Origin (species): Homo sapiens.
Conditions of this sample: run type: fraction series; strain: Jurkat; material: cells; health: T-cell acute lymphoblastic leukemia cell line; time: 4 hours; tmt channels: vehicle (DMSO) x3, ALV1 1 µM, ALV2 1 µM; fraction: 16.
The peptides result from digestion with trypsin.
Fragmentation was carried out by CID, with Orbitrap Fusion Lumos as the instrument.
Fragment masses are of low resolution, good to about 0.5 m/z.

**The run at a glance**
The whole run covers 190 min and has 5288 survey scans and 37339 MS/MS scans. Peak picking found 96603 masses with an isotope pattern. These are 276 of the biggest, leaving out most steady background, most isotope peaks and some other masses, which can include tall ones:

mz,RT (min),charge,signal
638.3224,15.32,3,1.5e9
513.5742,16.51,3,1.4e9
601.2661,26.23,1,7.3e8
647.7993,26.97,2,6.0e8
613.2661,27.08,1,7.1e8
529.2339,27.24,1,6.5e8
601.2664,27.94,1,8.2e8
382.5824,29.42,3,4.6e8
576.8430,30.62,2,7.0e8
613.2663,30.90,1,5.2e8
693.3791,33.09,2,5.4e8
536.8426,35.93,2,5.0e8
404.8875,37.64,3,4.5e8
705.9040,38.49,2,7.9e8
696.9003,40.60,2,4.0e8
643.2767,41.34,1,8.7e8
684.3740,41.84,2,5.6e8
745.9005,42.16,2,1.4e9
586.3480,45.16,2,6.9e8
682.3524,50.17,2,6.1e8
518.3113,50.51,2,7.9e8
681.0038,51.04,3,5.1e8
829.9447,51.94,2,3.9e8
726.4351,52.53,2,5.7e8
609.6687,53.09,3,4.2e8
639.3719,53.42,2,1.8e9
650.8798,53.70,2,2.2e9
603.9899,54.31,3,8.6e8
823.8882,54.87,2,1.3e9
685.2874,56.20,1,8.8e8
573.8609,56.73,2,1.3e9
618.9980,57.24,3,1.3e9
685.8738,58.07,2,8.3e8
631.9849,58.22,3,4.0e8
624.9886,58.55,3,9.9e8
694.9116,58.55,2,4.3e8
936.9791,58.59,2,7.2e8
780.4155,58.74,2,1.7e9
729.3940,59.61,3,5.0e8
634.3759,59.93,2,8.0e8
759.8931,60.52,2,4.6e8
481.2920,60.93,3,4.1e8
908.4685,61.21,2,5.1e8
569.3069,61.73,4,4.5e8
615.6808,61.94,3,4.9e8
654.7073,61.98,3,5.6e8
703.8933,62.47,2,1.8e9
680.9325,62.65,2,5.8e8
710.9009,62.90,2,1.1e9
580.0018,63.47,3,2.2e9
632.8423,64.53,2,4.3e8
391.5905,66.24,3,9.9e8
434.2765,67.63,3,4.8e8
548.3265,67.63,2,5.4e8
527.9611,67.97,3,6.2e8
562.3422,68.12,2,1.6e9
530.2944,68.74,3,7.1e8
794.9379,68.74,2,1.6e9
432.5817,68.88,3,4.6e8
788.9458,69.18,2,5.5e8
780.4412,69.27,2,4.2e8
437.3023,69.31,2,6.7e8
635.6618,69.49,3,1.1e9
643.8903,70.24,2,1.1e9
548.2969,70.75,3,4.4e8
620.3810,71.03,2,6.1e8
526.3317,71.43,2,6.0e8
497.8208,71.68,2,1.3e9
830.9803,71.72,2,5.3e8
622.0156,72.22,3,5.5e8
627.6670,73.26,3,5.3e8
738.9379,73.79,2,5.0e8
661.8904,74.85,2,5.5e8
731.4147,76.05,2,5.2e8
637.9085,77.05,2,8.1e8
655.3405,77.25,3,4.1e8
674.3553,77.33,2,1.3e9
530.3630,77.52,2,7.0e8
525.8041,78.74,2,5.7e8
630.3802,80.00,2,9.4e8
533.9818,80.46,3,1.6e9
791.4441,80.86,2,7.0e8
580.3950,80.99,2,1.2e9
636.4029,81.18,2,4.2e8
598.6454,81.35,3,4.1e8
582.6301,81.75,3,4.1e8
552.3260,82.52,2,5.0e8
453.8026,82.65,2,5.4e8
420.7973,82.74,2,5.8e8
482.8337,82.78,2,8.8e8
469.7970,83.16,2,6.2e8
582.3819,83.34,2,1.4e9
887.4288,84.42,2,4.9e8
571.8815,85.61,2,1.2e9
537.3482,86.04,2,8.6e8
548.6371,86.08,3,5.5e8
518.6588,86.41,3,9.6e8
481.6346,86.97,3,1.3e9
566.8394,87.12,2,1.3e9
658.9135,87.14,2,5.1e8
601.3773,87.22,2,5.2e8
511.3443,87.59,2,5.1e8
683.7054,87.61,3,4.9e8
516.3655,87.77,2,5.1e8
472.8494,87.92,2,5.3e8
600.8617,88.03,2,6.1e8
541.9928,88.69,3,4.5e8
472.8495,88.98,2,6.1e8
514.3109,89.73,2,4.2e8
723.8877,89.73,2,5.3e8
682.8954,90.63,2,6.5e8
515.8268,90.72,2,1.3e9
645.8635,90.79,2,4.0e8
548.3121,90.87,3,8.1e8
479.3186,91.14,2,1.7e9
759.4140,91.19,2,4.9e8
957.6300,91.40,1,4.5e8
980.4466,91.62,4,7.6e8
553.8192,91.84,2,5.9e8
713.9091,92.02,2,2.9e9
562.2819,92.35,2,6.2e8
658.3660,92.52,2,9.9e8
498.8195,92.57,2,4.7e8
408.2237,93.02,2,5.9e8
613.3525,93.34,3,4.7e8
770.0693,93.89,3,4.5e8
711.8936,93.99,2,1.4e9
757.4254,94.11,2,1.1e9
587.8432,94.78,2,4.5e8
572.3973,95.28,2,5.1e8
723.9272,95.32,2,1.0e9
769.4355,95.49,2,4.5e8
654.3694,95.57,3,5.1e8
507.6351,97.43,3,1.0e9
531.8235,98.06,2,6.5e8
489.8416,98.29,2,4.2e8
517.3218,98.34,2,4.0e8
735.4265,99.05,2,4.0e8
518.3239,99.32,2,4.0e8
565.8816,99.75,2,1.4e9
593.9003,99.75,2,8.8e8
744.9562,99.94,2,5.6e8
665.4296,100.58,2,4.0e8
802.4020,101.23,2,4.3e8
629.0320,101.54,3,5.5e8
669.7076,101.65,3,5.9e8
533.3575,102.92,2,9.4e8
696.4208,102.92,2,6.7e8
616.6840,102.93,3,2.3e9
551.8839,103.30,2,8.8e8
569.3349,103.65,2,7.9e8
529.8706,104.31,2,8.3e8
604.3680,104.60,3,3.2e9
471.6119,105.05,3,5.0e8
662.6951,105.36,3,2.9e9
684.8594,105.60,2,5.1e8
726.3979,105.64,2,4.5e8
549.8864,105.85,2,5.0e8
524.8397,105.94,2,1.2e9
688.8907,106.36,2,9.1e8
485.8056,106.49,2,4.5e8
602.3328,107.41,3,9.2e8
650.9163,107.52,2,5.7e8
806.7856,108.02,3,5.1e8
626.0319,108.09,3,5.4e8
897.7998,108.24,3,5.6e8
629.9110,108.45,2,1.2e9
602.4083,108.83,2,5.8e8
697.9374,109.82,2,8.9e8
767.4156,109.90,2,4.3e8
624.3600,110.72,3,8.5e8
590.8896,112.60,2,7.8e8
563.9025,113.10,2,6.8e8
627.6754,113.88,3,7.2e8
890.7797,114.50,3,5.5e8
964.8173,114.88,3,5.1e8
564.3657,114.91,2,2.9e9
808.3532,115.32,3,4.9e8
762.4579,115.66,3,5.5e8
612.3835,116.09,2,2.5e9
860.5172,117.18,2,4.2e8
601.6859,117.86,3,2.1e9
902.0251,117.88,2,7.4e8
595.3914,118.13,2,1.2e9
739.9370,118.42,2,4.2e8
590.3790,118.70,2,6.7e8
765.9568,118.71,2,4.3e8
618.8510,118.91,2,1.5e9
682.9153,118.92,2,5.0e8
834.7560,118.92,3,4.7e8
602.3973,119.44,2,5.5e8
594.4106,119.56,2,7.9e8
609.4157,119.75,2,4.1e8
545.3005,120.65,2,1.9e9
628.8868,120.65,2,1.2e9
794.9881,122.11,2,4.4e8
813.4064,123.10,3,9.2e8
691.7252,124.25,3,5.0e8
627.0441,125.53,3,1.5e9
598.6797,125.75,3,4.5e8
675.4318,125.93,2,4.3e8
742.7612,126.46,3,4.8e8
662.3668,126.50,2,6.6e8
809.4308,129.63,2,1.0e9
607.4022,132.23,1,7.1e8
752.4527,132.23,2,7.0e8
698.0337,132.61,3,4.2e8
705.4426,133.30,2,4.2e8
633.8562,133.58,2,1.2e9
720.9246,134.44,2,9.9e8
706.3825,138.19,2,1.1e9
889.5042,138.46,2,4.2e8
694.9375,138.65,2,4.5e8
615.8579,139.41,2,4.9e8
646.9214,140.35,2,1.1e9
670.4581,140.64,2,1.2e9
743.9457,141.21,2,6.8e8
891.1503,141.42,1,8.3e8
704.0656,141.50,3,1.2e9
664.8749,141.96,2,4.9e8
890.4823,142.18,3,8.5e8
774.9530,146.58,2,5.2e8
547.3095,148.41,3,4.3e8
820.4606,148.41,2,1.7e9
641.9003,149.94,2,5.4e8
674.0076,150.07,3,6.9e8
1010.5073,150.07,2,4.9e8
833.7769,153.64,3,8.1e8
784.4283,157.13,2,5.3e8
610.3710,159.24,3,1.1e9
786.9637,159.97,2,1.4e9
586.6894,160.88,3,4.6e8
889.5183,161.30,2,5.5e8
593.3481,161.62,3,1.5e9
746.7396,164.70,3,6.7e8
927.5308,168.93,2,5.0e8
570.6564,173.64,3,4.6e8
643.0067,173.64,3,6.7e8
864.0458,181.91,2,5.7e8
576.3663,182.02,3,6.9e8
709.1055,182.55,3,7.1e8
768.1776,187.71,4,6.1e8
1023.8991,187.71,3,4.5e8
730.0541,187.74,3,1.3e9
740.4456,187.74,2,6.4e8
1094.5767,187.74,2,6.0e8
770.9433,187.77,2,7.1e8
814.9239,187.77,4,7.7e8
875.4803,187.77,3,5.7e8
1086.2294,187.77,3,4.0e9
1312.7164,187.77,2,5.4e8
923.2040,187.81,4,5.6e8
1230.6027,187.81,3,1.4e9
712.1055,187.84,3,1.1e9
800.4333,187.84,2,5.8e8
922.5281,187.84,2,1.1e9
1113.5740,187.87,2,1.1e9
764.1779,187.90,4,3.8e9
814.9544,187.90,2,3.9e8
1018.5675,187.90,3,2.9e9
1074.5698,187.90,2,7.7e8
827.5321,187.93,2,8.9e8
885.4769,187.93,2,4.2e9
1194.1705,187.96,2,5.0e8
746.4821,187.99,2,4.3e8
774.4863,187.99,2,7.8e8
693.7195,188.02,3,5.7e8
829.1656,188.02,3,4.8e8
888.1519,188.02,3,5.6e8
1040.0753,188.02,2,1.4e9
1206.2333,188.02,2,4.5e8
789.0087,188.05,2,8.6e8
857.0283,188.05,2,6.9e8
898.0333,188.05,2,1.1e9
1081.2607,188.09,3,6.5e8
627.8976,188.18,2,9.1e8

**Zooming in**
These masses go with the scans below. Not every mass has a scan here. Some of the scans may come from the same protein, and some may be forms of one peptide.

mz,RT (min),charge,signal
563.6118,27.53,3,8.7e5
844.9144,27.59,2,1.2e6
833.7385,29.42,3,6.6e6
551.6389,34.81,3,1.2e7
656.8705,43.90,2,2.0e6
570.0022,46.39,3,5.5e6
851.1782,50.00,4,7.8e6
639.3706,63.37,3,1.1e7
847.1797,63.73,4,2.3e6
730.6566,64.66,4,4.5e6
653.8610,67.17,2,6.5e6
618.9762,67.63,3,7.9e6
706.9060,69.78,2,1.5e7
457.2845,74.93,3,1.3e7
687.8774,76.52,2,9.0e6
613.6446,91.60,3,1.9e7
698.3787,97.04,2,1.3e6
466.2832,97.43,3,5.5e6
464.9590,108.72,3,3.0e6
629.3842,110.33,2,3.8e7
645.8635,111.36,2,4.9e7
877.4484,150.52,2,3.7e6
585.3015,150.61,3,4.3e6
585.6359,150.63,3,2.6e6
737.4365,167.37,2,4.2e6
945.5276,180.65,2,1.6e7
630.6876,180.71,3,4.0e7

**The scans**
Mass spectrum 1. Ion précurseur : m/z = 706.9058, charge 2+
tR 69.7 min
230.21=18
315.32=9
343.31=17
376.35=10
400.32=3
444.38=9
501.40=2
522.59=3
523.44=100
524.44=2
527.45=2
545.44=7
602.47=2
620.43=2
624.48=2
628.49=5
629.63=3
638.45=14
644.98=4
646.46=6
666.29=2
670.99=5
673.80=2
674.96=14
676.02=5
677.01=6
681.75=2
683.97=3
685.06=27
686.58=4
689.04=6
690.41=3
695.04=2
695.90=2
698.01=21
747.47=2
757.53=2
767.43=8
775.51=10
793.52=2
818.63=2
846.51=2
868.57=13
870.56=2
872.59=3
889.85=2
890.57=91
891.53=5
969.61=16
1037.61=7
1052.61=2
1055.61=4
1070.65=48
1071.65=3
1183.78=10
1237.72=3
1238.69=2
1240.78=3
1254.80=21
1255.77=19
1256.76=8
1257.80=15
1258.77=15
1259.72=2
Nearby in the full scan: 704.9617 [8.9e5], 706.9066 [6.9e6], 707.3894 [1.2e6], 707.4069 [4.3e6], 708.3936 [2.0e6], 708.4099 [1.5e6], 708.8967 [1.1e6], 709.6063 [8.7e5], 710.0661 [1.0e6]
Putative peptide: [+229.1629]-ITTTEDFK[+229.1629]
Chance of being right: 99%
Runners-up: none
From: Histone-lysine N-methyltransferase SETD2 (SETD2, Q9BYW2)
Explained peaks: [(523.44, "y2+"), (890.57, "b6+"), (1070.65, "y7+"), (698.01, "p-H2O++"), (343.31, "b1+"), (969.61, "y6+"), (638.45, "y3+"), (868.57, "y5+"), (775.51, "b5+"), (376.35, "y1+"), (315.32, "a1+"), (444.38, "b2+"), (767.43, "y4+"), (1037.61, "b7+"), (545.44, "b3+"), (646.46, "b4+"), (891.53, "b6+ isotope"), (628.49, "b4-H2O+"), (872.59, "b6-H2O+"), (629.63, "b4-H2O+ isotope"), (1071.65, "y7+ isotope"), (1052.61, "y7-H2O+"), (524.44, "y2+ isotope"), (757.53, "b5-H2O+"), (527.45, "b3-H2O+")]

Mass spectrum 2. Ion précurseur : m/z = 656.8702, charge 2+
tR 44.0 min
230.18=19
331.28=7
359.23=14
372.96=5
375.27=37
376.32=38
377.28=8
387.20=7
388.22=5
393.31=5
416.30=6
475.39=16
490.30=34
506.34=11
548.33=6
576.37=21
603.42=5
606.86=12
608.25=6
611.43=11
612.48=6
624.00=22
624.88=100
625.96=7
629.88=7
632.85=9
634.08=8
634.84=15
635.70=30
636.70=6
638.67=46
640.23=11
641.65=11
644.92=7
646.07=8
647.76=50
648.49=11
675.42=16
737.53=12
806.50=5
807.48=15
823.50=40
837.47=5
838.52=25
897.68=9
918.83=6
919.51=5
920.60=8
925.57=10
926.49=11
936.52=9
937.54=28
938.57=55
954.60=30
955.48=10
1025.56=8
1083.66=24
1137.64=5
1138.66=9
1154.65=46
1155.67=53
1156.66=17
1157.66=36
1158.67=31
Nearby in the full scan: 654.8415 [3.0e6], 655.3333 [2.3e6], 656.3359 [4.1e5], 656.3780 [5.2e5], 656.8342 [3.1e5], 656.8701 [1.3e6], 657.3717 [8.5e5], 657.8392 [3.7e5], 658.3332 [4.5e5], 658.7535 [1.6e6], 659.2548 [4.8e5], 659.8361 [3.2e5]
Putative peptide: [+229.1629]-EGC[+57.0215]VYVK[+229.1629]
Chance of being right: 99%
Runners-up: none
From: Inner nuclear membrane protein Man1 (LEMD3, Q9Y2U8)
Explained peaks: [(647.76, "p-H2O++"), (638.67, "y3+"), (376.32, "y1+"), (954.60, "y6+"), (937.54, "b6+"), (838.52, "b5+"), (576.37, "b3+"), (675.42, "b4+"), (475.39, "y2+"), (359.23, "b1+"), (737.53, "y4+"), (955.48, "y6+ isotope"), (897.68, "y5+"), (377.28, "y1+ isotope"), (331.28, "a1+"), (416.30, "b2+"), (548.33, "a3+"), (919.51, "b6-H2O+")]

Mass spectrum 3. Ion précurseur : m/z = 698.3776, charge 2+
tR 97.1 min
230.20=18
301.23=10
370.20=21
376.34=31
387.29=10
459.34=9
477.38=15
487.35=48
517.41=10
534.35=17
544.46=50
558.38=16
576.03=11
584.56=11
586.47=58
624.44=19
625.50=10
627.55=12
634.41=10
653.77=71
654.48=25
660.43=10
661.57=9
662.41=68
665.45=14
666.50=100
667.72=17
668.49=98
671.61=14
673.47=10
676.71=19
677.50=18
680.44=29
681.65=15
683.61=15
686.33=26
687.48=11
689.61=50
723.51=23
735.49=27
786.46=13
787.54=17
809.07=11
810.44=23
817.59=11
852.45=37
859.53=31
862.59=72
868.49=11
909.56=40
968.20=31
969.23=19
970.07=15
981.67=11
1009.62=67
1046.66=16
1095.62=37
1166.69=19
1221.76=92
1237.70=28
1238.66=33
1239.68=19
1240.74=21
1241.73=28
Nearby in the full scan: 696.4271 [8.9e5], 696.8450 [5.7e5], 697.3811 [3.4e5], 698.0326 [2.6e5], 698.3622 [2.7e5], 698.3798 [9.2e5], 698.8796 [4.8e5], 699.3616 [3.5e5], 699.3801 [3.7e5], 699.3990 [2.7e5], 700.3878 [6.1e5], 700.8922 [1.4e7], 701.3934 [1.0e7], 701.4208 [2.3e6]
Putative peptide: [+229.1629]-AGEVLYFPDR
Chance of being right: 99%
Runners-up: none
From: JmjC domain-containing protein 8 (JMJD8, Q96S16)
Explained peaks: [(1221.76, "b9+"), (862.59, "b6+"), (1009.62, "b7+"), (586.47, "b4+"), (689.61, "p-H2O++"), (487.35, "b3+"), (909.56, "y7+"), (1095.62, "y9+"), (810.44, "y6+"), (370.20, "y3-NH3+"), (534.35, "y4+"), (558.38, "a4+"), (981.67, "a7+"), (387.29, "y3+"), (301.23, "b1+"), (459.34, "a3+")]

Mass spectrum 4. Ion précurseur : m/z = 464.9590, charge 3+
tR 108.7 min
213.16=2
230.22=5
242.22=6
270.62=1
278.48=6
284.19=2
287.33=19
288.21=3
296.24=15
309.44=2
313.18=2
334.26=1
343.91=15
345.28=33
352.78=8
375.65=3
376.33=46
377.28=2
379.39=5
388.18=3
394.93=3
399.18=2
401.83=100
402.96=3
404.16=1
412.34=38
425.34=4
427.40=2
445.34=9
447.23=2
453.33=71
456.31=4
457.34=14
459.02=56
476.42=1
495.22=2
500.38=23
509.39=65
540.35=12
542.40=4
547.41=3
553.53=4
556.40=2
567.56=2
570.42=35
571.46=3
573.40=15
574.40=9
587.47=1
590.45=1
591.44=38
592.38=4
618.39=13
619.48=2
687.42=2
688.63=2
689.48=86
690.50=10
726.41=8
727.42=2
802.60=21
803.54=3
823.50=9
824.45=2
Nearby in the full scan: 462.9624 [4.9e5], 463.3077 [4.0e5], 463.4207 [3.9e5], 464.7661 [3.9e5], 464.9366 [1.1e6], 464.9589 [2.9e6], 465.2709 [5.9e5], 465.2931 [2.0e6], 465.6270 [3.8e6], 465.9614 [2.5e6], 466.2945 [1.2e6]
Putative peptide: [+229.1629]-FAVAALQSK[+229.1629]
Chance of being right: 85%
Runners-up: [+229.1629]-GIAFALNTK[+229.1629] (prob. 5%)
Explained peaks, taking the likeliest candidate: [(401.83, "b6++"), (689.48, "b5+"), (459.02, "p-H2O+++"), (376.33, "y1+"), (591.44, "y3+"), (345.28, "b5++"), (802.60, "b6+"), (296.24, "y3++"), (573.40, "y3-H2O+"), (343.91, "y4-H2O++"), (618.39, "b4+"), (690.50, "b5+ isotope"), (445.34, "y2-H2O+"), (352.78, "y4++"), (592.38, "y3+ isotope"), (803.54, "b6+ isotope"), (547.41, "b3+"), (619.48, "b4+ isotope")]

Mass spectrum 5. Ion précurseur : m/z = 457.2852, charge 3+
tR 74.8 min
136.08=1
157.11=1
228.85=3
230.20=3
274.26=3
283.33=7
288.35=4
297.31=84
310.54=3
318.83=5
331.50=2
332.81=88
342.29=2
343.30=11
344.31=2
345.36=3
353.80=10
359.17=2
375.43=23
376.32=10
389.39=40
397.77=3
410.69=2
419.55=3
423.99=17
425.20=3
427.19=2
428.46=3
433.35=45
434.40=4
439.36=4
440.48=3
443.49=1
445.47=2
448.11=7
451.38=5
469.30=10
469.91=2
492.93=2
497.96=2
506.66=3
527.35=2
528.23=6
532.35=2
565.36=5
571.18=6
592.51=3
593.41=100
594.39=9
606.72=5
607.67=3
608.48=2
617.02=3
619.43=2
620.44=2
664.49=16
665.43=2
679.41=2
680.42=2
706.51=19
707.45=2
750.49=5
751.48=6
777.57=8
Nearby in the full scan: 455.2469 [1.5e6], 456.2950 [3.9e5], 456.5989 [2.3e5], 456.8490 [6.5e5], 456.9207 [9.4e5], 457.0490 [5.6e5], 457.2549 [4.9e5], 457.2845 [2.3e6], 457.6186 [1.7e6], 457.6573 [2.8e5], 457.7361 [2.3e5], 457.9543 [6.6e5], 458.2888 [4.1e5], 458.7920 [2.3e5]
Putative peptide: [+229.1629]-ILHALC[+57.0215]GK[+229.1629]
Chance of being right: 99%
Runners-up: none
From: Bromodomain adjacent to zinc finger domain protein 1A (BAZ1A, Q9NRL2)
Explained peaks: [(593.41, "y3+ or b3+"), (332.81, "b4++"), (297.31, "b3++ or y3++"), (433.35, "y2+"), (389.39, "y5++ or b5++"), (706.51, "y4+"), (664.49, "b4+"), (343.30, "b1+"), (469.30, "b6++"), (353.80, "y4++"), (376.32, "y1+"), (434.40, "y2+ isotope"), (428.46, "a2+"), (497.96, "b7++"), (665.43, "b4+ isotope"), (707.45, "y4+ isotope")]

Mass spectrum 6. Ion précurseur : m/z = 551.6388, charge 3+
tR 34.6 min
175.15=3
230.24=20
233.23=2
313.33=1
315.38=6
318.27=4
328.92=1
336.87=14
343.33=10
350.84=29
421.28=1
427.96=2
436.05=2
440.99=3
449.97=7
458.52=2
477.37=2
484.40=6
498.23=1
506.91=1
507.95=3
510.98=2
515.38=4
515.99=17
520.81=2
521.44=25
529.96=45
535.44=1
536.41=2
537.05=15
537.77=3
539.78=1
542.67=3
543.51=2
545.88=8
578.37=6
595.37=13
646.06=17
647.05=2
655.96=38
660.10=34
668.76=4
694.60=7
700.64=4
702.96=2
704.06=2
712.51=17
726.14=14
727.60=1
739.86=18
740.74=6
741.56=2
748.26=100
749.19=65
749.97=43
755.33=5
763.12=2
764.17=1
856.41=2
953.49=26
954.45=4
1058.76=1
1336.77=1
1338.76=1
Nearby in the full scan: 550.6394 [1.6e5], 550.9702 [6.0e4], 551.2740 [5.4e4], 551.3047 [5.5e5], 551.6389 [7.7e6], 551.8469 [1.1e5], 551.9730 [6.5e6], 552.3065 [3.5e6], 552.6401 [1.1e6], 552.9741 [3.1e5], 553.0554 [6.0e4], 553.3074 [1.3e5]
Putative peptide: [+229.1629]-IK[+229.1629]PTC[+57.0215]PYC[+57.0215]R
Chance of being right: 99%
Runners-up: none
From: Glutaredoxin-1 (GLRX, P35754)
Explained peaks: [(529.96, "b5++"), (655.96, "y8++"), (660.10, "b7++"), (350.84, "b2++"), (953.49, "y7+"), (739.86, "b8++"), (595.37, "y4+"), (343.33, "b1+"), (545.88, "p-H2O+++"), (449.97, "b4++"), (315.38, "a1+"), (755.33, "y5+"), (318.27, "y2-NH3+"), (954.45, "y7+ isotope"), (700.64, "b2+"), (175.15, "y1+"), (440.99, "b4-H2O++"), (856.41, "y6+"), (1058.76, "b5+")]

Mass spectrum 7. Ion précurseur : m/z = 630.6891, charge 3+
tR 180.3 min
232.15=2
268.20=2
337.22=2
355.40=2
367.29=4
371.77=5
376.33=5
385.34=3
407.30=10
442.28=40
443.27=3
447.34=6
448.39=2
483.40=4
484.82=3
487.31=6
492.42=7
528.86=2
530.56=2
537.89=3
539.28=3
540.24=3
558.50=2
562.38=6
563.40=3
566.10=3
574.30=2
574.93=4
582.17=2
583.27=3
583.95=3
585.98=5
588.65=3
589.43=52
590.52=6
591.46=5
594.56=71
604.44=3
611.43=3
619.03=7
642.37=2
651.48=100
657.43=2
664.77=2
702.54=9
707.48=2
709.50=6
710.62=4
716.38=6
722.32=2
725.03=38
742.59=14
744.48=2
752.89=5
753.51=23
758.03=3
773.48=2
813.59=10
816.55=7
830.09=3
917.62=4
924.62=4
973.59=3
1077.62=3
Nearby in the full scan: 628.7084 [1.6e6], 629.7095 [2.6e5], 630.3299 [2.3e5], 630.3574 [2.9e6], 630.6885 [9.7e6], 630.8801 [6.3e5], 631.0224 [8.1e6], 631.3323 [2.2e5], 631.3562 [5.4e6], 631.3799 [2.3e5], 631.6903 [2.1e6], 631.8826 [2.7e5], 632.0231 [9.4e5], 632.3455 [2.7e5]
Putative peptide: [+229.1629]-IQSAIAC[+57.0215]TNIFPLGR
Chance of being right: 99%
Runners-up: none
From: Bromodomain adjacent to zinc finger domain protein 1A (BAZ1A, Q9NRL2)
Explained peaks: [(651.48, "b10++"), (594.56, "b9++"), (589.43, "y5+"), (442.28, "y4+"), (725.03, "b11++"), (742.59, "b5+"), (813.59, "b6+"), (407.30, "b6++"), (702.54, "y6+"), (816.55, "y7+"), (590.52, "y5+ isotope"), (487.31, "b7++"), (574.93, "y10++"), (917.62, "y8+"), (539.28, "y9++"), (443.27, "y4+ isotope"), (830.09, "b13++"), (973.59, "b7+"), (537.89, "b8++"), (1077.62, "y9+"), (611.43, "b4-H2O+"), (558.50, "b3+"), (232.15, "y2+")]

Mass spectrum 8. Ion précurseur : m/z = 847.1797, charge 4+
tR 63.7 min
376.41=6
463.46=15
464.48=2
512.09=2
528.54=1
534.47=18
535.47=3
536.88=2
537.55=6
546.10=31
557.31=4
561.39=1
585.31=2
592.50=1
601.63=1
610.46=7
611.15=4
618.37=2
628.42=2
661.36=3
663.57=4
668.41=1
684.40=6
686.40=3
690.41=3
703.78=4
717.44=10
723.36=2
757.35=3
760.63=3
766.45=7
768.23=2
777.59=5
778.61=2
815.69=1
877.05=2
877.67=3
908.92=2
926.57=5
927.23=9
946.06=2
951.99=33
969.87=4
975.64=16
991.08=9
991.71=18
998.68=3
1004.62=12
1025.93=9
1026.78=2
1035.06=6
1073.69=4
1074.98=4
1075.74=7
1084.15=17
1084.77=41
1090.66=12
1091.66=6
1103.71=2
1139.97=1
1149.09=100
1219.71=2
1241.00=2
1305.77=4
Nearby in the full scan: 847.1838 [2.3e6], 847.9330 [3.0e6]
Putative peptide: [+229.1629]-HVIADQEVMETNRVESVEPSENEASK[+229.1629]
Chance of being right: 99%
Runners-up: none
From: Pinin (PNN, Q9H307)
Explained peaks: [(546.10, "y8++"), (534.47, "y3+"), (1084.15, "b17++"), (975.64, "y7-H2O+"), (463.46, "y2+"), (1090.66, "y8+"), (1004.62, "b7-H2O+"), (717.44, "b17-H2O+++ or b17-NH3+++"), (991.08, "b15++"), (1025.93, "b16-H2O++"), (610.46, "y9++"), (376.41, "y1+"), (1091.66, "y8+ isotope"), (777.59, "y5+"), (926.57, "b14++"), (663.57, "y4+"), (1073.69, "y8-NH3+"), (535.47, "y3+ isotope"), (877.05, "b13++"), (464.48, "y2+ isotope"), (1219.71, "y9+"), (778.61, "y5+ isotope")]

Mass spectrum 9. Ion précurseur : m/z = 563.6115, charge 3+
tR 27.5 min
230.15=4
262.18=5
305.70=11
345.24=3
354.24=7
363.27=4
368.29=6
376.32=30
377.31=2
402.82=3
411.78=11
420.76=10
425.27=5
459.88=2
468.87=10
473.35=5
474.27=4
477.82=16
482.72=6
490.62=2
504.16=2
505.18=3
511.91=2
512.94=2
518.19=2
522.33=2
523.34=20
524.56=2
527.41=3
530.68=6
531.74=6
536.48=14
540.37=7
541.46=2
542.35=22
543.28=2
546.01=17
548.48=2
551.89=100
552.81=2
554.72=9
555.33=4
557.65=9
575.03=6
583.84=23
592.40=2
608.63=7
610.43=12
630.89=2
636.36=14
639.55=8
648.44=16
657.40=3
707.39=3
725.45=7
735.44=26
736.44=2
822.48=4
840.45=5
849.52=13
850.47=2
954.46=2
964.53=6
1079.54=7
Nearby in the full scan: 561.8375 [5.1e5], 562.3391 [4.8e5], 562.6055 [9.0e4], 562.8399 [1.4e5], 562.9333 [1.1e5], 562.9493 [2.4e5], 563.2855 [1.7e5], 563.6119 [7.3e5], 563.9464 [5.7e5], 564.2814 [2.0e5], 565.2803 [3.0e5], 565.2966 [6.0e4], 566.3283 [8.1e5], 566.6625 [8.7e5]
Putative peptide: [+229.1629]-EYNVNDDSM[+15.9949]K[+229.1629]
Chance of being right: 99%
Runners-up: none
From: Helicase-like transcription factor (HLTF, Q14527)
Explained peaks: [(376.32, "y1+"), (735.44, "b4+"), (583.84, "b8++"), (523.34, "y2+"), (648.44, "b9-H2O++"), (477.82, "y6++"), (636.36, "b3+"), (849.52, "b5+"), (610.43, "y3+"), (411.78, "y5-H2O++"), (305.70, "y3++"), (468.87, "y6-H2O++"), (420.76, "y5++"), (557.65, "p-H2O+++"), (1079.54, "b7+"), (540.37, "b7++"), (725.45, "y4+"), (964.53, "b6+"), (840.45, "y5+"), (425.27, "b5++"), (363.27, "y4++"), (822.48, "y5-H2O+"), (527.41, "y7++"), (736.44, "b4+ isotope"), (592.40, "y3-H2O+"), (377.31, "y1+ isotope"), (954.46, "y6+"), (850.47, "b5+ isotope"), (522.33, "b2+")]

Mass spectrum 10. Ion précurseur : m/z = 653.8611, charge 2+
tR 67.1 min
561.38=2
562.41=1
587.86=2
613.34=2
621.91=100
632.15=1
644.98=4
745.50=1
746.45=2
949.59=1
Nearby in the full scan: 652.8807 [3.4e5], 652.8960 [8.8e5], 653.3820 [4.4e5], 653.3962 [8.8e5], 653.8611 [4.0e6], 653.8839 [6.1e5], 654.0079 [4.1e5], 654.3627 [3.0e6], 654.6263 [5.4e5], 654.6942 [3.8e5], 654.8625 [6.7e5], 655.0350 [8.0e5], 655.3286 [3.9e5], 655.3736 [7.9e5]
Putative peptide: [+229.1629]-QALAWM[+15.9949]VSR
Chance of being right: 90%
Runners-up: none
From: Helicase-like transcription factor (HLTF, Q14527)
Explained peaks: [(644.98, "p-H2O++"), (613.34, "b4+")]

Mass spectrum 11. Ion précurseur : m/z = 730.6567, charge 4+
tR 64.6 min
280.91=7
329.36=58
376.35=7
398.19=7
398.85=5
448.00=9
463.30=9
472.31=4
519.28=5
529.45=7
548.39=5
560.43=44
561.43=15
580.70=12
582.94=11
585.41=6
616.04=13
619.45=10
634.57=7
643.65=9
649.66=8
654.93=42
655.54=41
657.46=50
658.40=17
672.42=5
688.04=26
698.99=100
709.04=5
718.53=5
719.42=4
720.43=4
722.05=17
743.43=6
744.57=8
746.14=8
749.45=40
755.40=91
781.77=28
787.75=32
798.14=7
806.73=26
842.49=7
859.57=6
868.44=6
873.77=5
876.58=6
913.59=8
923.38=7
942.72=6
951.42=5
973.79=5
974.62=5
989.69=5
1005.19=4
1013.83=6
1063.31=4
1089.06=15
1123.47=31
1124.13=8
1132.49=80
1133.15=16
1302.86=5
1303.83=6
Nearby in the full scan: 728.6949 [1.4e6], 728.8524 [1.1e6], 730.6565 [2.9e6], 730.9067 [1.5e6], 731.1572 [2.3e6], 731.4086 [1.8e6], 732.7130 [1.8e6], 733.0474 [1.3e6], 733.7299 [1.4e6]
Putative peptide: [+229.1629]-SLVHEVGK[+229.1629]PPQDVTDDSPPSK[+229.1629]
Chance of being right: 99%
Runners-up: none
From: Msx2-interacting protein (SPEN, Q96T58)
Explained peaks: [(755.40, "b17+++"), (1132.49, "b17++"), (329.36, "y4++"), (657.46, "y4+"), (560.43, "y3+"), (654.93, "b8++"), (787.75, "b18+++"), (806.73, "y13++"), (688.04, "b15+++"), (658.40, "y4+ isotope"), (1089.06, "b16++"), (561.43, "y3+ isotope"), (616.04, "b13+++"), (582.94, "b12+++"), (463.30, "y2+"), (448.00, "b6++"), (744.57, "y5+"), (280.91, "y3++"), (842.49, "y6-NH3+"), (376.35, "y1+"), (529.45, "b3+"), (1013.83, "y15++"), (876.58, "b6-H2O+"), (859.57, "y6+"), (951.42, "b7+"), (873.77, "b12++"), (973.79, "b14++"), (1063.31, "y16++")]

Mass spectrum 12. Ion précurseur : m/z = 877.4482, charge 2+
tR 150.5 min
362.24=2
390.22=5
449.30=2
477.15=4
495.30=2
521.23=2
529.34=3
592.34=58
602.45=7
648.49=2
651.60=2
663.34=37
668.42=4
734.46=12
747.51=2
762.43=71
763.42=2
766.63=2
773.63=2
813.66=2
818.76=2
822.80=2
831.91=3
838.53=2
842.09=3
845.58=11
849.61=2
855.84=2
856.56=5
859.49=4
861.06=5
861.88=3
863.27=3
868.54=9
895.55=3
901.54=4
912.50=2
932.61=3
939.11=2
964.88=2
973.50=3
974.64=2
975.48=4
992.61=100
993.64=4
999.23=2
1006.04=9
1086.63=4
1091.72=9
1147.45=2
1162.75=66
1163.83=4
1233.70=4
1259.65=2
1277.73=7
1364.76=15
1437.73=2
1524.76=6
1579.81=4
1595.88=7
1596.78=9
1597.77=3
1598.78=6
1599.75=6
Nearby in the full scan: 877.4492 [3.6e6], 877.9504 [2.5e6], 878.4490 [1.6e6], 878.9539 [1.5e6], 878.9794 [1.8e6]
Putative peptide: [+229.1629]-C[+57.0215]SDAVPGGLFGFAAR
Chance of being right: 99%
Runners-up: none
From: Gem-associated protein 5 (GEMIN5, Q8TEQ6)
Explained peaks: [(992.61, "y10+"), (762.43, "b5+"), (1162.75, "y12+"), (592.34, "b3+"), (663.34, "b4+"), (1364.76, "y14+"), (734.46, "a5+"), (868.54, "p-H2O++"), (1091.72, "y11+"), (1277.73, "y13+"), (390.22, "b1+"), (993.64, "y10+ isotope"), (1086.63, "b9+"), (1233.70, "b10+"), (1579.81, "b14+"), (668.42, "y6+"), (975.48, "y10-NH3+"), (1163.83, "y12+ isotope"), (859.49, "b6+"), (973.50, "b8+"), (895.55, "y9+"), (521.23, "y5+"), (1259.65, "y13-H2O+"), (763.42, "b5+ isotope"), (1437.73, "b12+"), (362.24, "a1+"), (449.30, "a2+")]

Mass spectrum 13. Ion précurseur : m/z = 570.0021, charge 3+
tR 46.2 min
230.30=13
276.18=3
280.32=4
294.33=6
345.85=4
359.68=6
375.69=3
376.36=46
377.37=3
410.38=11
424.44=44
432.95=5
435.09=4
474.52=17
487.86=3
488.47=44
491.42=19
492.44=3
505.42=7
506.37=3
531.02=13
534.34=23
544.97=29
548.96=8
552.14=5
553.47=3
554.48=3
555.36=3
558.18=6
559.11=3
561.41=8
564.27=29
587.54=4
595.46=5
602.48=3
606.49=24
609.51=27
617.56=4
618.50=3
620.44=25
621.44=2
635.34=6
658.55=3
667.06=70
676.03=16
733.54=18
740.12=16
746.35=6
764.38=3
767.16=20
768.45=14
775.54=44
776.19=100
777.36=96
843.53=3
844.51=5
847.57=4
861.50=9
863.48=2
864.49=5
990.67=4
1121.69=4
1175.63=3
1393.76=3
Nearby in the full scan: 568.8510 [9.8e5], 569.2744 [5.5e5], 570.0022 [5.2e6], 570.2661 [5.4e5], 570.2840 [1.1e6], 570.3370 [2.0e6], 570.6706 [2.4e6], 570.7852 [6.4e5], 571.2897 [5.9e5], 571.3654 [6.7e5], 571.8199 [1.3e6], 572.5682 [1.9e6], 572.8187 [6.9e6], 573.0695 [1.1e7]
Putative peptide: [+229.1629]-K[+229.1629]MEQLEDK[+229.1629]
Chance of being right: 99%
Runners-up: none
From: Thyroid receptor-interacting protein 11 (TRIP11, Q15643)
Explained peaks: [(667.06, "b7++"), (376.36, "y1+"), (488.47, "b4++"), (424.44, "b3++"), (544.97, "b5++"), (564.27, "p-H2O+++"), (609.51, "b6++"), (620.44, "y3+"), (491.42, "y2+"), (733.54, "y4+"), (861.50, "y5+"), (561.41, "y7++"), (294.33, "b1++"), (844.51, "y5-NH3+"), (587.54, "b1+"), (847.57, "b3+"), (1121.69, "y7+"), (990.67, "y6+"), (843.53, "y5-H2O+"), (602.48, "y3-H2O+"), (492.44, "y2+ isotope"), (377.37, "y1+ isotope"), (621.44, "y3+ isotope")]

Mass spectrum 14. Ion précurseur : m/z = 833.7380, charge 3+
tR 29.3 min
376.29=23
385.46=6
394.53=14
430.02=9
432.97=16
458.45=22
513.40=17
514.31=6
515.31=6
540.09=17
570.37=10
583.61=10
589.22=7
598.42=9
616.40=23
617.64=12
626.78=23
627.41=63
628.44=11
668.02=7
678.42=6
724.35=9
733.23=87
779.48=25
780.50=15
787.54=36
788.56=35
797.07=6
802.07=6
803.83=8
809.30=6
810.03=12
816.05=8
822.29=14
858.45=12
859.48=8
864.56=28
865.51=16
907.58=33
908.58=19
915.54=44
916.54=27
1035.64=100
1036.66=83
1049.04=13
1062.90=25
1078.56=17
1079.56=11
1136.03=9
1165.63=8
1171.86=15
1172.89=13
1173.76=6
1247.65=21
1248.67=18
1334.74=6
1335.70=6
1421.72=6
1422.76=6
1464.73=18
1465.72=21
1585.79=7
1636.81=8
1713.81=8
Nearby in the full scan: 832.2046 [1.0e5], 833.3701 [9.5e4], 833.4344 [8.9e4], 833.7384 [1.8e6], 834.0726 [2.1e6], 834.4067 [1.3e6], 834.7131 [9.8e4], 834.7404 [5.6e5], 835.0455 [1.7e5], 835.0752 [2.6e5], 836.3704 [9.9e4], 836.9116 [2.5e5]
Putative peptide: [+229.1629]-PSTTYQQPDSSYGAC[+57.0215]GGHK[+229.1629]
Chance of being right: 99%
Runners-up: none
From: Histone-lysine N-methyltransferase SETD2 (SETD2, Q9BYW2)
Explained peaks: [(1035.64, "b7+"), (733.23, "y12++"), (1036.66, "b7+ isotope"), (627.41, "y4+"), (915.54, "y7+"), (787.54, "y5+"), (907.58, "b6+"), (916.54, "y7+ isotope"), (1062.90, "b18++"), (779.48, "b5+"), (616.40, "b4+"), (376.29, "y1+"), (626.78, "y10++"), (458.45, "y7++"), (1247.65, "b9+"), (908.58, "b6+ isotope"), (1248.67, "b9+ isotope"), (1464.73, "y12+"), (540.09, "y8++"), (1078.56, "y8+"), (513.40, "y2+"), (780.50, "b5+ isotope"), (394.53, "y5++"), (858.45, "y6+"), (628.44, "y4+ isotope"), (1079.56, "y8+ isotope"), (583.61, "y9++"), (570.37, "y3+"), (430.02, "y6++"), (598.42, "b4-H2O+"), (1165.63, "y9+"), (859.48, "y6+ isotope"), (668.02, "b10++"), (1422.76, "b11+ isotope"), (514.31, "y2+ isotope"), (1335.70, "b10+ isotope"), (1334.74, "b10+"), (1421.72, "b11+"), (797.07, "y13++")]

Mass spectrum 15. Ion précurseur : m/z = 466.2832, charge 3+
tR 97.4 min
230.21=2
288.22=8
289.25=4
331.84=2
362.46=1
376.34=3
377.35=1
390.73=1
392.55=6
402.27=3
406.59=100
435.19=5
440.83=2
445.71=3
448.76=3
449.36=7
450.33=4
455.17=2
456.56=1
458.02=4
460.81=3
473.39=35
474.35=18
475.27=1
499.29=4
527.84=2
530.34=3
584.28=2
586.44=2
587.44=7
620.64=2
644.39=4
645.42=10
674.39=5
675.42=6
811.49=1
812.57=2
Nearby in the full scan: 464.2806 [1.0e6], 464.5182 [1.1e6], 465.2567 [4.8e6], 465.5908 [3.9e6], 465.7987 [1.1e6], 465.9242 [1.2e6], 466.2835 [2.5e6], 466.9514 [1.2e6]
Putative peptide: ASLINSQPLPK[+229.1629]
Chance of being right: 75%
Runners-up: none
From: Ran-binding protein 17 (RANBP17, Q9H2T7), if the peptide is right
Explained peaks: [(406.59, "y5++ or b8++"), (473.39, "y2+"), (499.29, "b5+"), (376.34, "y1+")]

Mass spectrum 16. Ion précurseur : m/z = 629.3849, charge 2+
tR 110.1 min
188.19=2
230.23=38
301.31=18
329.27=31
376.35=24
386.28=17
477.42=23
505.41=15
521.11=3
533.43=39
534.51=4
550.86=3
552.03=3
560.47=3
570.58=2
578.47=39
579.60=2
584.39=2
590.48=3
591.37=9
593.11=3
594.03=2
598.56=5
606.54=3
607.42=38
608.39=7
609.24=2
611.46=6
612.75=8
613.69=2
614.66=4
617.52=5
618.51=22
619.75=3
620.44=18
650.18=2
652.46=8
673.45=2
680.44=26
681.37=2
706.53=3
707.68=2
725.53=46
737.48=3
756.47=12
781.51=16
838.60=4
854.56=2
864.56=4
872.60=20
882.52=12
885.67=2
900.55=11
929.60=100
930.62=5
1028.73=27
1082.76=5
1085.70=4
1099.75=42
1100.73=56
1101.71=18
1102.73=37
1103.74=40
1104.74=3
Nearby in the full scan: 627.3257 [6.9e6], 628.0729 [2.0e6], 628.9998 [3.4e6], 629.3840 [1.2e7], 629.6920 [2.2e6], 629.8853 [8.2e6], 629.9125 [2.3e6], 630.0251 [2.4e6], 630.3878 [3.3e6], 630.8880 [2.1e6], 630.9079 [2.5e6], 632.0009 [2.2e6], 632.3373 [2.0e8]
Putative peptide: [+229.1629]-VGFFTTK[+229.1629]
Chance of being right: 99%
Runners-up: none
From: Histone-lysine N-methyltransferase SETD2 (SETD2, Q9BYW2)
Explained peaks: [(929.60, "y6+"), (725.53, "y4+"), (578.47, "y3+"), (533.43, "b3+"), (329.27, "b1+"), (680.44, "b4+"), (376.35, "y1+"), (477.42, "y2+"), (872.60, "y5+"), (301.31, "a1+"), (620.44, "p-H2O++"), (386.28, "b2+"), (781.51, "b5+"), (505.41, "a3+"), (882.52, "b6+"), (652.46, "a4+"), (930.62, "y6+ isotope"), (534.51, "b3+ isotope"), (864.56, "b6-H2O+"), (560.47, "y3-H2O+"), (579.60, "y3+ isotope"), (681.37, "b4+ isotope")]

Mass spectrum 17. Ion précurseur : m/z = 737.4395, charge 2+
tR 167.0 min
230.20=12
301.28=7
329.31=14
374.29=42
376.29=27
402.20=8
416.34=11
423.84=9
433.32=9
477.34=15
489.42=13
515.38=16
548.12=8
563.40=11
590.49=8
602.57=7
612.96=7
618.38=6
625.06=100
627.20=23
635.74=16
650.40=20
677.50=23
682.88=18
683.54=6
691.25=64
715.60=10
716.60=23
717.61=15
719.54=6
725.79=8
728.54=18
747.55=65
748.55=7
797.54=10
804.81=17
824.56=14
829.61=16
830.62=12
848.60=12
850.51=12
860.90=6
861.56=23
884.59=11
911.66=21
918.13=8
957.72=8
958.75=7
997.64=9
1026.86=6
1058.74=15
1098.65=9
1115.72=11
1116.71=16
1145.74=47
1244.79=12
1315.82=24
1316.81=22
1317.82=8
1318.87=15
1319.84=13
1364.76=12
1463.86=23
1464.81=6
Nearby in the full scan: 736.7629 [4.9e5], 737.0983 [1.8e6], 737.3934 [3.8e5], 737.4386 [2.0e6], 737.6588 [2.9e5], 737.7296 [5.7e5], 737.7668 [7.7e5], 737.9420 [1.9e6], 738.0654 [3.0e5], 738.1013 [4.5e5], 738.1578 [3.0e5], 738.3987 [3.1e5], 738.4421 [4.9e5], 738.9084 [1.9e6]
Putative peptide: [+229.1629]-VSFSFSLTK[+229.1629]
Chance of being right: 99%
Runners-up: none
From: Histone-lysine N-methyltransferase SETD2 (SETD2, Q9BYW2)
Explained peaks: [(1145.74, "y8+"), (376.29, "y1+"), (677.50, "y4+"), (911.66, "y6+"), (650.40, "b4+"), (728.54, "p-H2O++"), (1058.74, "y7+"), (477.34, "y2+"), (824.56, "y5+"), (329.31, "b1+"), (884.59, "b6+"), (416.34, "b2+"), (563.40, "b3+"), (797.54, "b5+"), (1098.65, "b8+"), (997.64, "b7+"), (590.49, "y3+"), (301.28, "a1+")]

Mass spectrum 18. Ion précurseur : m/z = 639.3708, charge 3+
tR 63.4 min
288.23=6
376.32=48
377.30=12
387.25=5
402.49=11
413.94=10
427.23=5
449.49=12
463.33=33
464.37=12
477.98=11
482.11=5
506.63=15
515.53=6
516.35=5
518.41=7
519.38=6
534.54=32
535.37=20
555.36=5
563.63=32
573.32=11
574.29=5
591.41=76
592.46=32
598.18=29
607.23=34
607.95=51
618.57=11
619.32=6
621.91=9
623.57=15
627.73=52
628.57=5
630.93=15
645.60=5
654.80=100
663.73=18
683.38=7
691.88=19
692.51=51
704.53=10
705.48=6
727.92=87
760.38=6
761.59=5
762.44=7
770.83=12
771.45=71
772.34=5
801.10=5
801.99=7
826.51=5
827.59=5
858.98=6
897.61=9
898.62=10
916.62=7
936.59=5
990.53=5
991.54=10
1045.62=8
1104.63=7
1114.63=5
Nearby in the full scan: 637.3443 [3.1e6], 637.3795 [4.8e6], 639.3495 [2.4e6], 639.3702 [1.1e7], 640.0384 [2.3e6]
Putative peptide: [+229.1629]-VAAGVAGAAGGGGSIGASK[+229.1629]
Chance of being right: 99%
Runners-up: none
From: Chromobox protein homolog 6 (CBX6, O95503)
Explained peaks: [(591.41, "y4+"), (376.32, "y1+"), (607.23, "b14++"), (463.33, "y2+"), (563.63, "b13++"), (592.46, "y4+ isotope"), (534.54, "y3+ or b12++"), (691.88, "b16++"), (663.73, "b15++"), (506.63, "b11++"), (449.49, "b9++"), (770.83, "b18++"), (464.37, "y2+ isotope"), (377.30, "y1+ isotope"), (477.98, "b10++"), (704.53, "y5+"), (413.94, "b8++"), (897.61, "b9+"), (936.59, "b10-H2O+"), (645.60, "y14++"), (826.51, "b8+")]

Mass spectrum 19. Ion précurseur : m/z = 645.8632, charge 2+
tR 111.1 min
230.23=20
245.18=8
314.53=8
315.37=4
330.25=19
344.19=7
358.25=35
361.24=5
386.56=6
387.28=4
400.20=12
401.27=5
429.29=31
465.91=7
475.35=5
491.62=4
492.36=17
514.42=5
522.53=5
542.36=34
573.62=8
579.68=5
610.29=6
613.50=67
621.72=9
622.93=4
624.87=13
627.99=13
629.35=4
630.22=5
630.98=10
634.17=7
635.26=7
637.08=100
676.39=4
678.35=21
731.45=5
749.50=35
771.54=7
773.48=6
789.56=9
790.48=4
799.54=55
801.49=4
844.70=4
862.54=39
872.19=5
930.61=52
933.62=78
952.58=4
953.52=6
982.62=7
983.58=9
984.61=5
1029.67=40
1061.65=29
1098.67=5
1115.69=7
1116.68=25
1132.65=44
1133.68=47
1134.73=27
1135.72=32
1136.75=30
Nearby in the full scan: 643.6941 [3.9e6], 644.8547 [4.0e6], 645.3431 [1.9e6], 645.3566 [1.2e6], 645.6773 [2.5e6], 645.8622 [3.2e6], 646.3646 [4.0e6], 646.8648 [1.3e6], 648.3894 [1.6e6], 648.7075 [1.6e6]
Putative peptide: [+229.1629]-QALAWMVSR
Chance of being right: 99%
Runners-up: none
From: Helicase-like transcription factor (HLTF, Q14527)
Explained peaks: [(637.08, "p-H2O++"), (933.62, "y8+"), (613.50, "b4+"), (799.54, "b5+"), (930.61, "b6+"), (1029.67, "b7+"), (862.54, "y7+"), (358.25, "b1+"), (749.50, "y6+"), (542.36, "b3+"), (429.29, "b2+"), (1116.68, "b8+"), (678.35, "y5+"), (330.25, "a1+"), (492.36, "y4+"), (245.18, "y2-NH3+"), (344.19, "y3-NH3+"), (771.54, "a5+"), (475.35, "y4-NH3+"), (514.42, "a3+"), (1098.67, "b8-H2O+"), (361.24, "y3+"), (731.45, "y6-H2O+")]

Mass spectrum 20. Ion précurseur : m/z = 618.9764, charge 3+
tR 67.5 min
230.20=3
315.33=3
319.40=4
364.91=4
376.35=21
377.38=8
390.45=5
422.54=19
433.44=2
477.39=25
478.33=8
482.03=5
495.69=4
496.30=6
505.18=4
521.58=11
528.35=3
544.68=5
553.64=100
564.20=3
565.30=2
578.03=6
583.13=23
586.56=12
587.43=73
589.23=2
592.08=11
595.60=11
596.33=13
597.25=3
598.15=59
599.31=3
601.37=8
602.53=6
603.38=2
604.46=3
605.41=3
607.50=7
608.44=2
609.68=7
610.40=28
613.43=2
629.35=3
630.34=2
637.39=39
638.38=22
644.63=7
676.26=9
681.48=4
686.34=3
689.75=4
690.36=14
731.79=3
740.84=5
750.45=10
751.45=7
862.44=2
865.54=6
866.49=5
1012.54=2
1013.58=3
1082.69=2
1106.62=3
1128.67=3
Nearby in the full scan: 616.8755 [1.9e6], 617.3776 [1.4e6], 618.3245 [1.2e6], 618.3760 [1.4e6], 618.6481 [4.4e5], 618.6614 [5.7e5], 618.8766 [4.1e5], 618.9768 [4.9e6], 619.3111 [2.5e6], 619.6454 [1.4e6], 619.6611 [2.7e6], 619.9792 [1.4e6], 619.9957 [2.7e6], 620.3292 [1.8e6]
Putative peptide: [+229.1629]-M[+15.9949]DHVDFDIC[+57.0215]TK[+229.1629]
Chance of being right: 99%
Runners-up: none
From: Msx2-interacting protein (SPEN, Q96T58)
Explained peaks: [(553.64, "b7++"), (637.39, "y3+"), (477.39, "y2+"), (638.38, "y3+ isotope"), (376.35, "y1+"), (422.54, "b5++"), (750.45, "y4+"), (601.37, "a3+"), (478.33, "y2+ isotope"), (865.54, "y5+"), (629.35, "b3+"), (1012.54, "y6+"), (433.44, "y5++")]

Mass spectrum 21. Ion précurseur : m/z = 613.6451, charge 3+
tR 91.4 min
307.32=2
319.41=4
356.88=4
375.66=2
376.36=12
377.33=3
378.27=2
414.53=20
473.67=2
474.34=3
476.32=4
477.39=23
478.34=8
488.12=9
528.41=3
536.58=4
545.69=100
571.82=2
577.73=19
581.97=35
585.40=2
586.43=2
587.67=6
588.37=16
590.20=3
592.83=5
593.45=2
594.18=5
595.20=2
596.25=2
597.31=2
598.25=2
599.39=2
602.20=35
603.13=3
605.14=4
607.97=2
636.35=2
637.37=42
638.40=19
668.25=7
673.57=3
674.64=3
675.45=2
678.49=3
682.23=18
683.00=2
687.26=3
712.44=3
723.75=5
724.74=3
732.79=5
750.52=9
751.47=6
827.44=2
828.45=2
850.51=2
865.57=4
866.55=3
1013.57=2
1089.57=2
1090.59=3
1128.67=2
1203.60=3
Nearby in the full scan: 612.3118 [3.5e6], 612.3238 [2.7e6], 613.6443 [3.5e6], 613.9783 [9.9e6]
Relative to scan 20, this peptide measures about 15.99 Da lighter. Recurring here: that scan's y1+, y2+, y3+, y4+ and y5+. Shifted by that mass, divided by the ion's charge: that scan's b5++ to 414.53, b7++ to 545.69.
Putative peptide: [+229.1629]-MDHVDFDIC[+57.0215]TK[+229.1629]
Chance of being right: 99%
Runners-up: none
From: Msx2-interacting protein (SPEN, Q96T58)
Explained peaks: [(545.69, "b7++"), (637.37, "y3+"), (602.20, "b8++"), (477.39, "y2+"), (414.53, "b5++"), (638.40, "y3+ isotope"), (682.23, "b9++ or y9++"), (376.36, "y1+"), (488.12, "b6++"), (750.52, "y4+"), (478.34, "y2+ isotope"), (865.57, "y5+"), (476.32, "b2+"), (356.88, "b4++"), (377.33, "y1+ isotope"), (712.44, "b4+"), (307.32, "b3++"), (585.40, "a3+"), (827.44, "b5+"), (1089.57, "b7+")]

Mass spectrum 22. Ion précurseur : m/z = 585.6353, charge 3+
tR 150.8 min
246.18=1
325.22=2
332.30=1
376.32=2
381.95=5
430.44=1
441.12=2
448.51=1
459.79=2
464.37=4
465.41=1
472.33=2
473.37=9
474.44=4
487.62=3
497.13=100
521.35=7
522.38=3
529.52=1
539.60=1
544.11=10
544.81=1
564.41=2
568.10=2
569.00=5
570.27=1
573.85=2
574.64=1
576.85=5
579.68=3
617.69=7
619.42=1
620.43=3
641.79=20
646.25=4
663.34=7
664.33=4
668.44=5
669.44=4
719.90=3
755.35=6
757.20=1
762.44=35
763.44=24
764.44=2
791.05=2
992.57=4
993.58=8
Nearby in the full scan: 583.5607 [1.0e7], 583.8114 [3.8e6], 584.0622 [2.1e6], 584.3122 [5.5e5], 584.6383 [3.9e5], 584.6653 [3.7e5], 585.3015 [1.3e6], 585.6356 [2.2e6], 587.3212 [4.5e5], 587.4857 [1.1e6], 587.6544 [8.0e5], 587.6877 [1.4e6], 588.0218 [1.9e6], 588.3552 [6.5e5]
Putative peptide: [+229.1629]-C[+57.0215]SDAVPGGLFGFAAR picked at isotope +1
Chance of being right: 99%
Runners-up: none
From: Gem-associated protein 5 (GEMIN5, Q8TEQ6)
Explained peaks: [(497.13, "y10++"), (762.44, "b5+"), (544.11, "b9++"), (521.35, "y5+"), (663.34, "b4+"), (668.44, "y6+"), (992.57, "y10+"), (464.37, "y4+"), (664.33, "b4+ isotope"), (522.38, "y5+ isotope"), (564.41, "a3+"), (465.41, "y4+ isotope")]

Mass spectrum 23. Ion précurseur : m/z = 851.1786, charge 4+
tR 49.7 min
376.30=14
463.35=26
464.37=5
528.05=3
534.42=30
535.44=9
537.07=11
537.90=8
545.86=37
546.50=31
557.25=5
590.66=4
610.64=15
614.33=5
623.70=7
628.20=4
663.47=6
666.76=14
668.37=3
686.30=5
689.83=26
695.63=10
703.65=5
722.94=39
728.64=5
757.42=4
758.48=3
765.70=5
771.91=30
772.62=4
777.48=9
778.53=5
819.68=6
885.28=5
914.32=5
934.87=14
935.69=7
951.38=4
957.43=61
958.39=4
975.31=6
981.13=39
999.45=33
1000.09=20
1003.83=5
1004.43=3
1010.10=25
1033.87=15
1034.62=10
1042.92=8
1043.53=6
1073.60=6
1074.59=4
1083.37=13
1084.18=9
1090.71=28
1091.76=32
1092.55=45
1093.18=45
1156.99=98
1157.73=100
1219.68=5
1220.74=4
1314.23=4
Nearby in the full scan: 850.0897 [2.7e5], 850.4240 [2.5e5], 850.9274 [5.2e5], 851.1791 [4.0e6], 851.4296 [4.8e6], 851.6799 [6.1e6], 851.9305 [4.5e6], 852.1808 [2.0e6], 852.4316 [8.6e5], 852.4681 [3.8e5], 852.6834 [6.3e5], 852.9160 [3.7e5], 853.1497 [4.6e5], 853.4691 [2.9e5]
Against scan 8, the neutral mass is about 16.00 Da heavier. Shared peaks include scan 8's y2+, y3+, y4+, y5+, y8+, y8++, y9+ and y9++. Moved by the same mass, divided by the ion's charge: scan 8's b13++ to 885.28, b14++ to 934.87, b15++ to 999.45, b17++ to 1092.55.
Putative peptide: [+229.1629]-HVIADQEVM[+15.9949]ETNRVESVEPSENEASK[+229.1629]
Chance of being right: 90%
Runners-up: none
From: Pinin (PNN, Q9H307)
Explained peaks: [(1156.99, "b18++"), (1092.55, "b17++"), (545.86, "y8++"), (999.45, "b15++"), (534.42, "y3+"), (1090.71, "y8+"), (463.35, "y2+"), (610.64, "y9++"), (666.76, "b15+++"), (934.87, "b14++"), (376.30, "y1+"), (1083.37, "b17-H2O++"), (695.63, "b16+++"), (777.48, "y5+"), (535.44, "y3+ isotope"), (1042.92, "b16++"), (663.47, "y4+"), (1073.60, "y8-NH3+"), (1219.68, "y9+"), (464.37, "y2+ isotope"), (703.65, "y11++"), (778.53, "y5+ isotope"), (885.28, "b13++"), (1220.74, "y9+ isotope"), (1074.59, "y8-NH3+ isotope")]

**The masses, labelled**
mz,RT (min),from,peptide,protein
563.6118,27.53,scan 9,[+229.1629]-EYNVNDDSM[+15.9949]K[+229.1629],HLTF
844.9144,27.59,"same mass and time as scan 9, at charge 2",[+229.1629]-EYNVNDDSM[+15.9949]K[+229.1629],HLTF
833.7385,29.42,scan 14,[+229.1629]-PSTTYQQPDSSYGAC[+57.0215]GGHK[+229.1629],SETD2
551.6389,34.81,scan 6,[+229.1629]-IK[+229.1629]PTC[+57.0215]PYC[+57.0215]R,GLRX
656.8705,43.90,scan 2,[+229.1629]-EGC[+57.0215]VYVK[+229.1629],LEMD3
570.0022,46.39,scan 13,[+229.1629]-K[+229.1629]MEQLEDK[+229.1629],TRIP11
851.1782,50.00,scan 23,[+229.1629]-HVIADQEVM[+15.9949]ETNRVESVEPSENEASK[+229.1629],PNN
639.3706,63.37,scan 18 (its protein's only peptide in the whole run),[+229.1629]-VAAGVAGAAGGGGSIGASK[+229.1629],CBX6 (rests on one peptide)
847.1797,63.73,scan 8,[+229.1629]-HVIADQEVMETNRVESVEPSENEASK[+229.1629],PNN
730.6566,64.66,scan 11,[+229.1629]-SLVHEVGK[+229.1629]PPQDVTDDSPPSK[+229.1629],SPEN
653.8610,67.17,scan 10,[+229.1629]-QALAWM[+15.9949]VSR,HLTF
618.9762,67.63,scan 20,[+229.1629]-M[+15.9949]DHVDFDIC[+57.0215]TK[+229.1629],SPEN
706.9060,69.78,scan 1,[+229.1629]-ITTTEDFK[+229.1629],SETD2
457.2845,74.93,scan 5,[+229.1629]-ILHALC[+57.0215]GK[+229.1629],BAZ1A
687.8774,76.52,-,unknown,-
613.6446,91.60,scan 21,[+229.1629]-MDHVDFDIC[+57.0215]TK[+229.1629],SPEN
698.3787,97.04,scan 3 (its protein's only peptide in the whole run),[+229.1629]-AGEVLYFPDR,JMJD8 (rests on one peptide)
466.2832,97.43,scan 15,ASLINSQPLPK[+229.1629] (uncertain),"RANBP17, if the peptide is right"
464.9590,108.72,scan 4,[+229.1629]-FAVAALQSK[+229.1629],-
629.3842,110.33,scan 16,[+229.1629]-VGFFTTK[+229.1629],SETD2
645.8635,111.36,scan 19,[+229.1629]-QALAWMVSR,HLTF
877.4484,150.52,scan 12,[+229.1629]-C[+57.0215]SDAVPGGLFGFAAR,GEMIN5
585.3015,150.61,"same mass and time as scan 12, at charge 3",[+229.1629]-C[+57.0215]SDAVPGGLFGFAAR,GEMIN5
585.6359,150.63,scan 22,[+229.1629]-C[+57.0215]SDAVPGGLFGFAAR picked at isotope +1,GEMIN5
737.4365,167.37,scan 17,[+229.1629]-VSFSFSLTK[+229.1629],SETD2
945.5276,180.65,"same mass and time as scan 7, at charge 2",[+229.1629]-IQSAIAC[+57.0215]TNIFPLGR,BAZ1A
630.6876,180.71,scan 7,[+229.1629]-IQSAIAC[+57.0215]TNIFPLGR,BAZ1A

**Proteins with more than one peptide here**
- Scans 1, 14, 16 and 17: 4 peptides of Histone-lysine N-methyltransferase SETD2 (SETD2, Q9BYW2). These scans cover residues 73-81, 1267-1285, 1648-1654 and 2499-2506 of its 2564 residues.
- Scans 5 and 7: 2 peptides of Bromodomain adjacent to zinc finger domain protein 1A (BAZ1A, Q9NRL2). These scans cover residues 616-623 and 793-807 of its 1556 residues.
- Scans 9, 10 and 19: 2 peptides of Helicase-like transcription factor (HLTF, Q14527). These scans cover residues 246-254 and 331-340 of its 1009 residues.
- Scans 11, 20 and 21: 2 peptides of Msx2-interacting protein (SPEN, Q96T58). These scans cover residues 1206-1226 and 1230-1240 of its 3664 residues.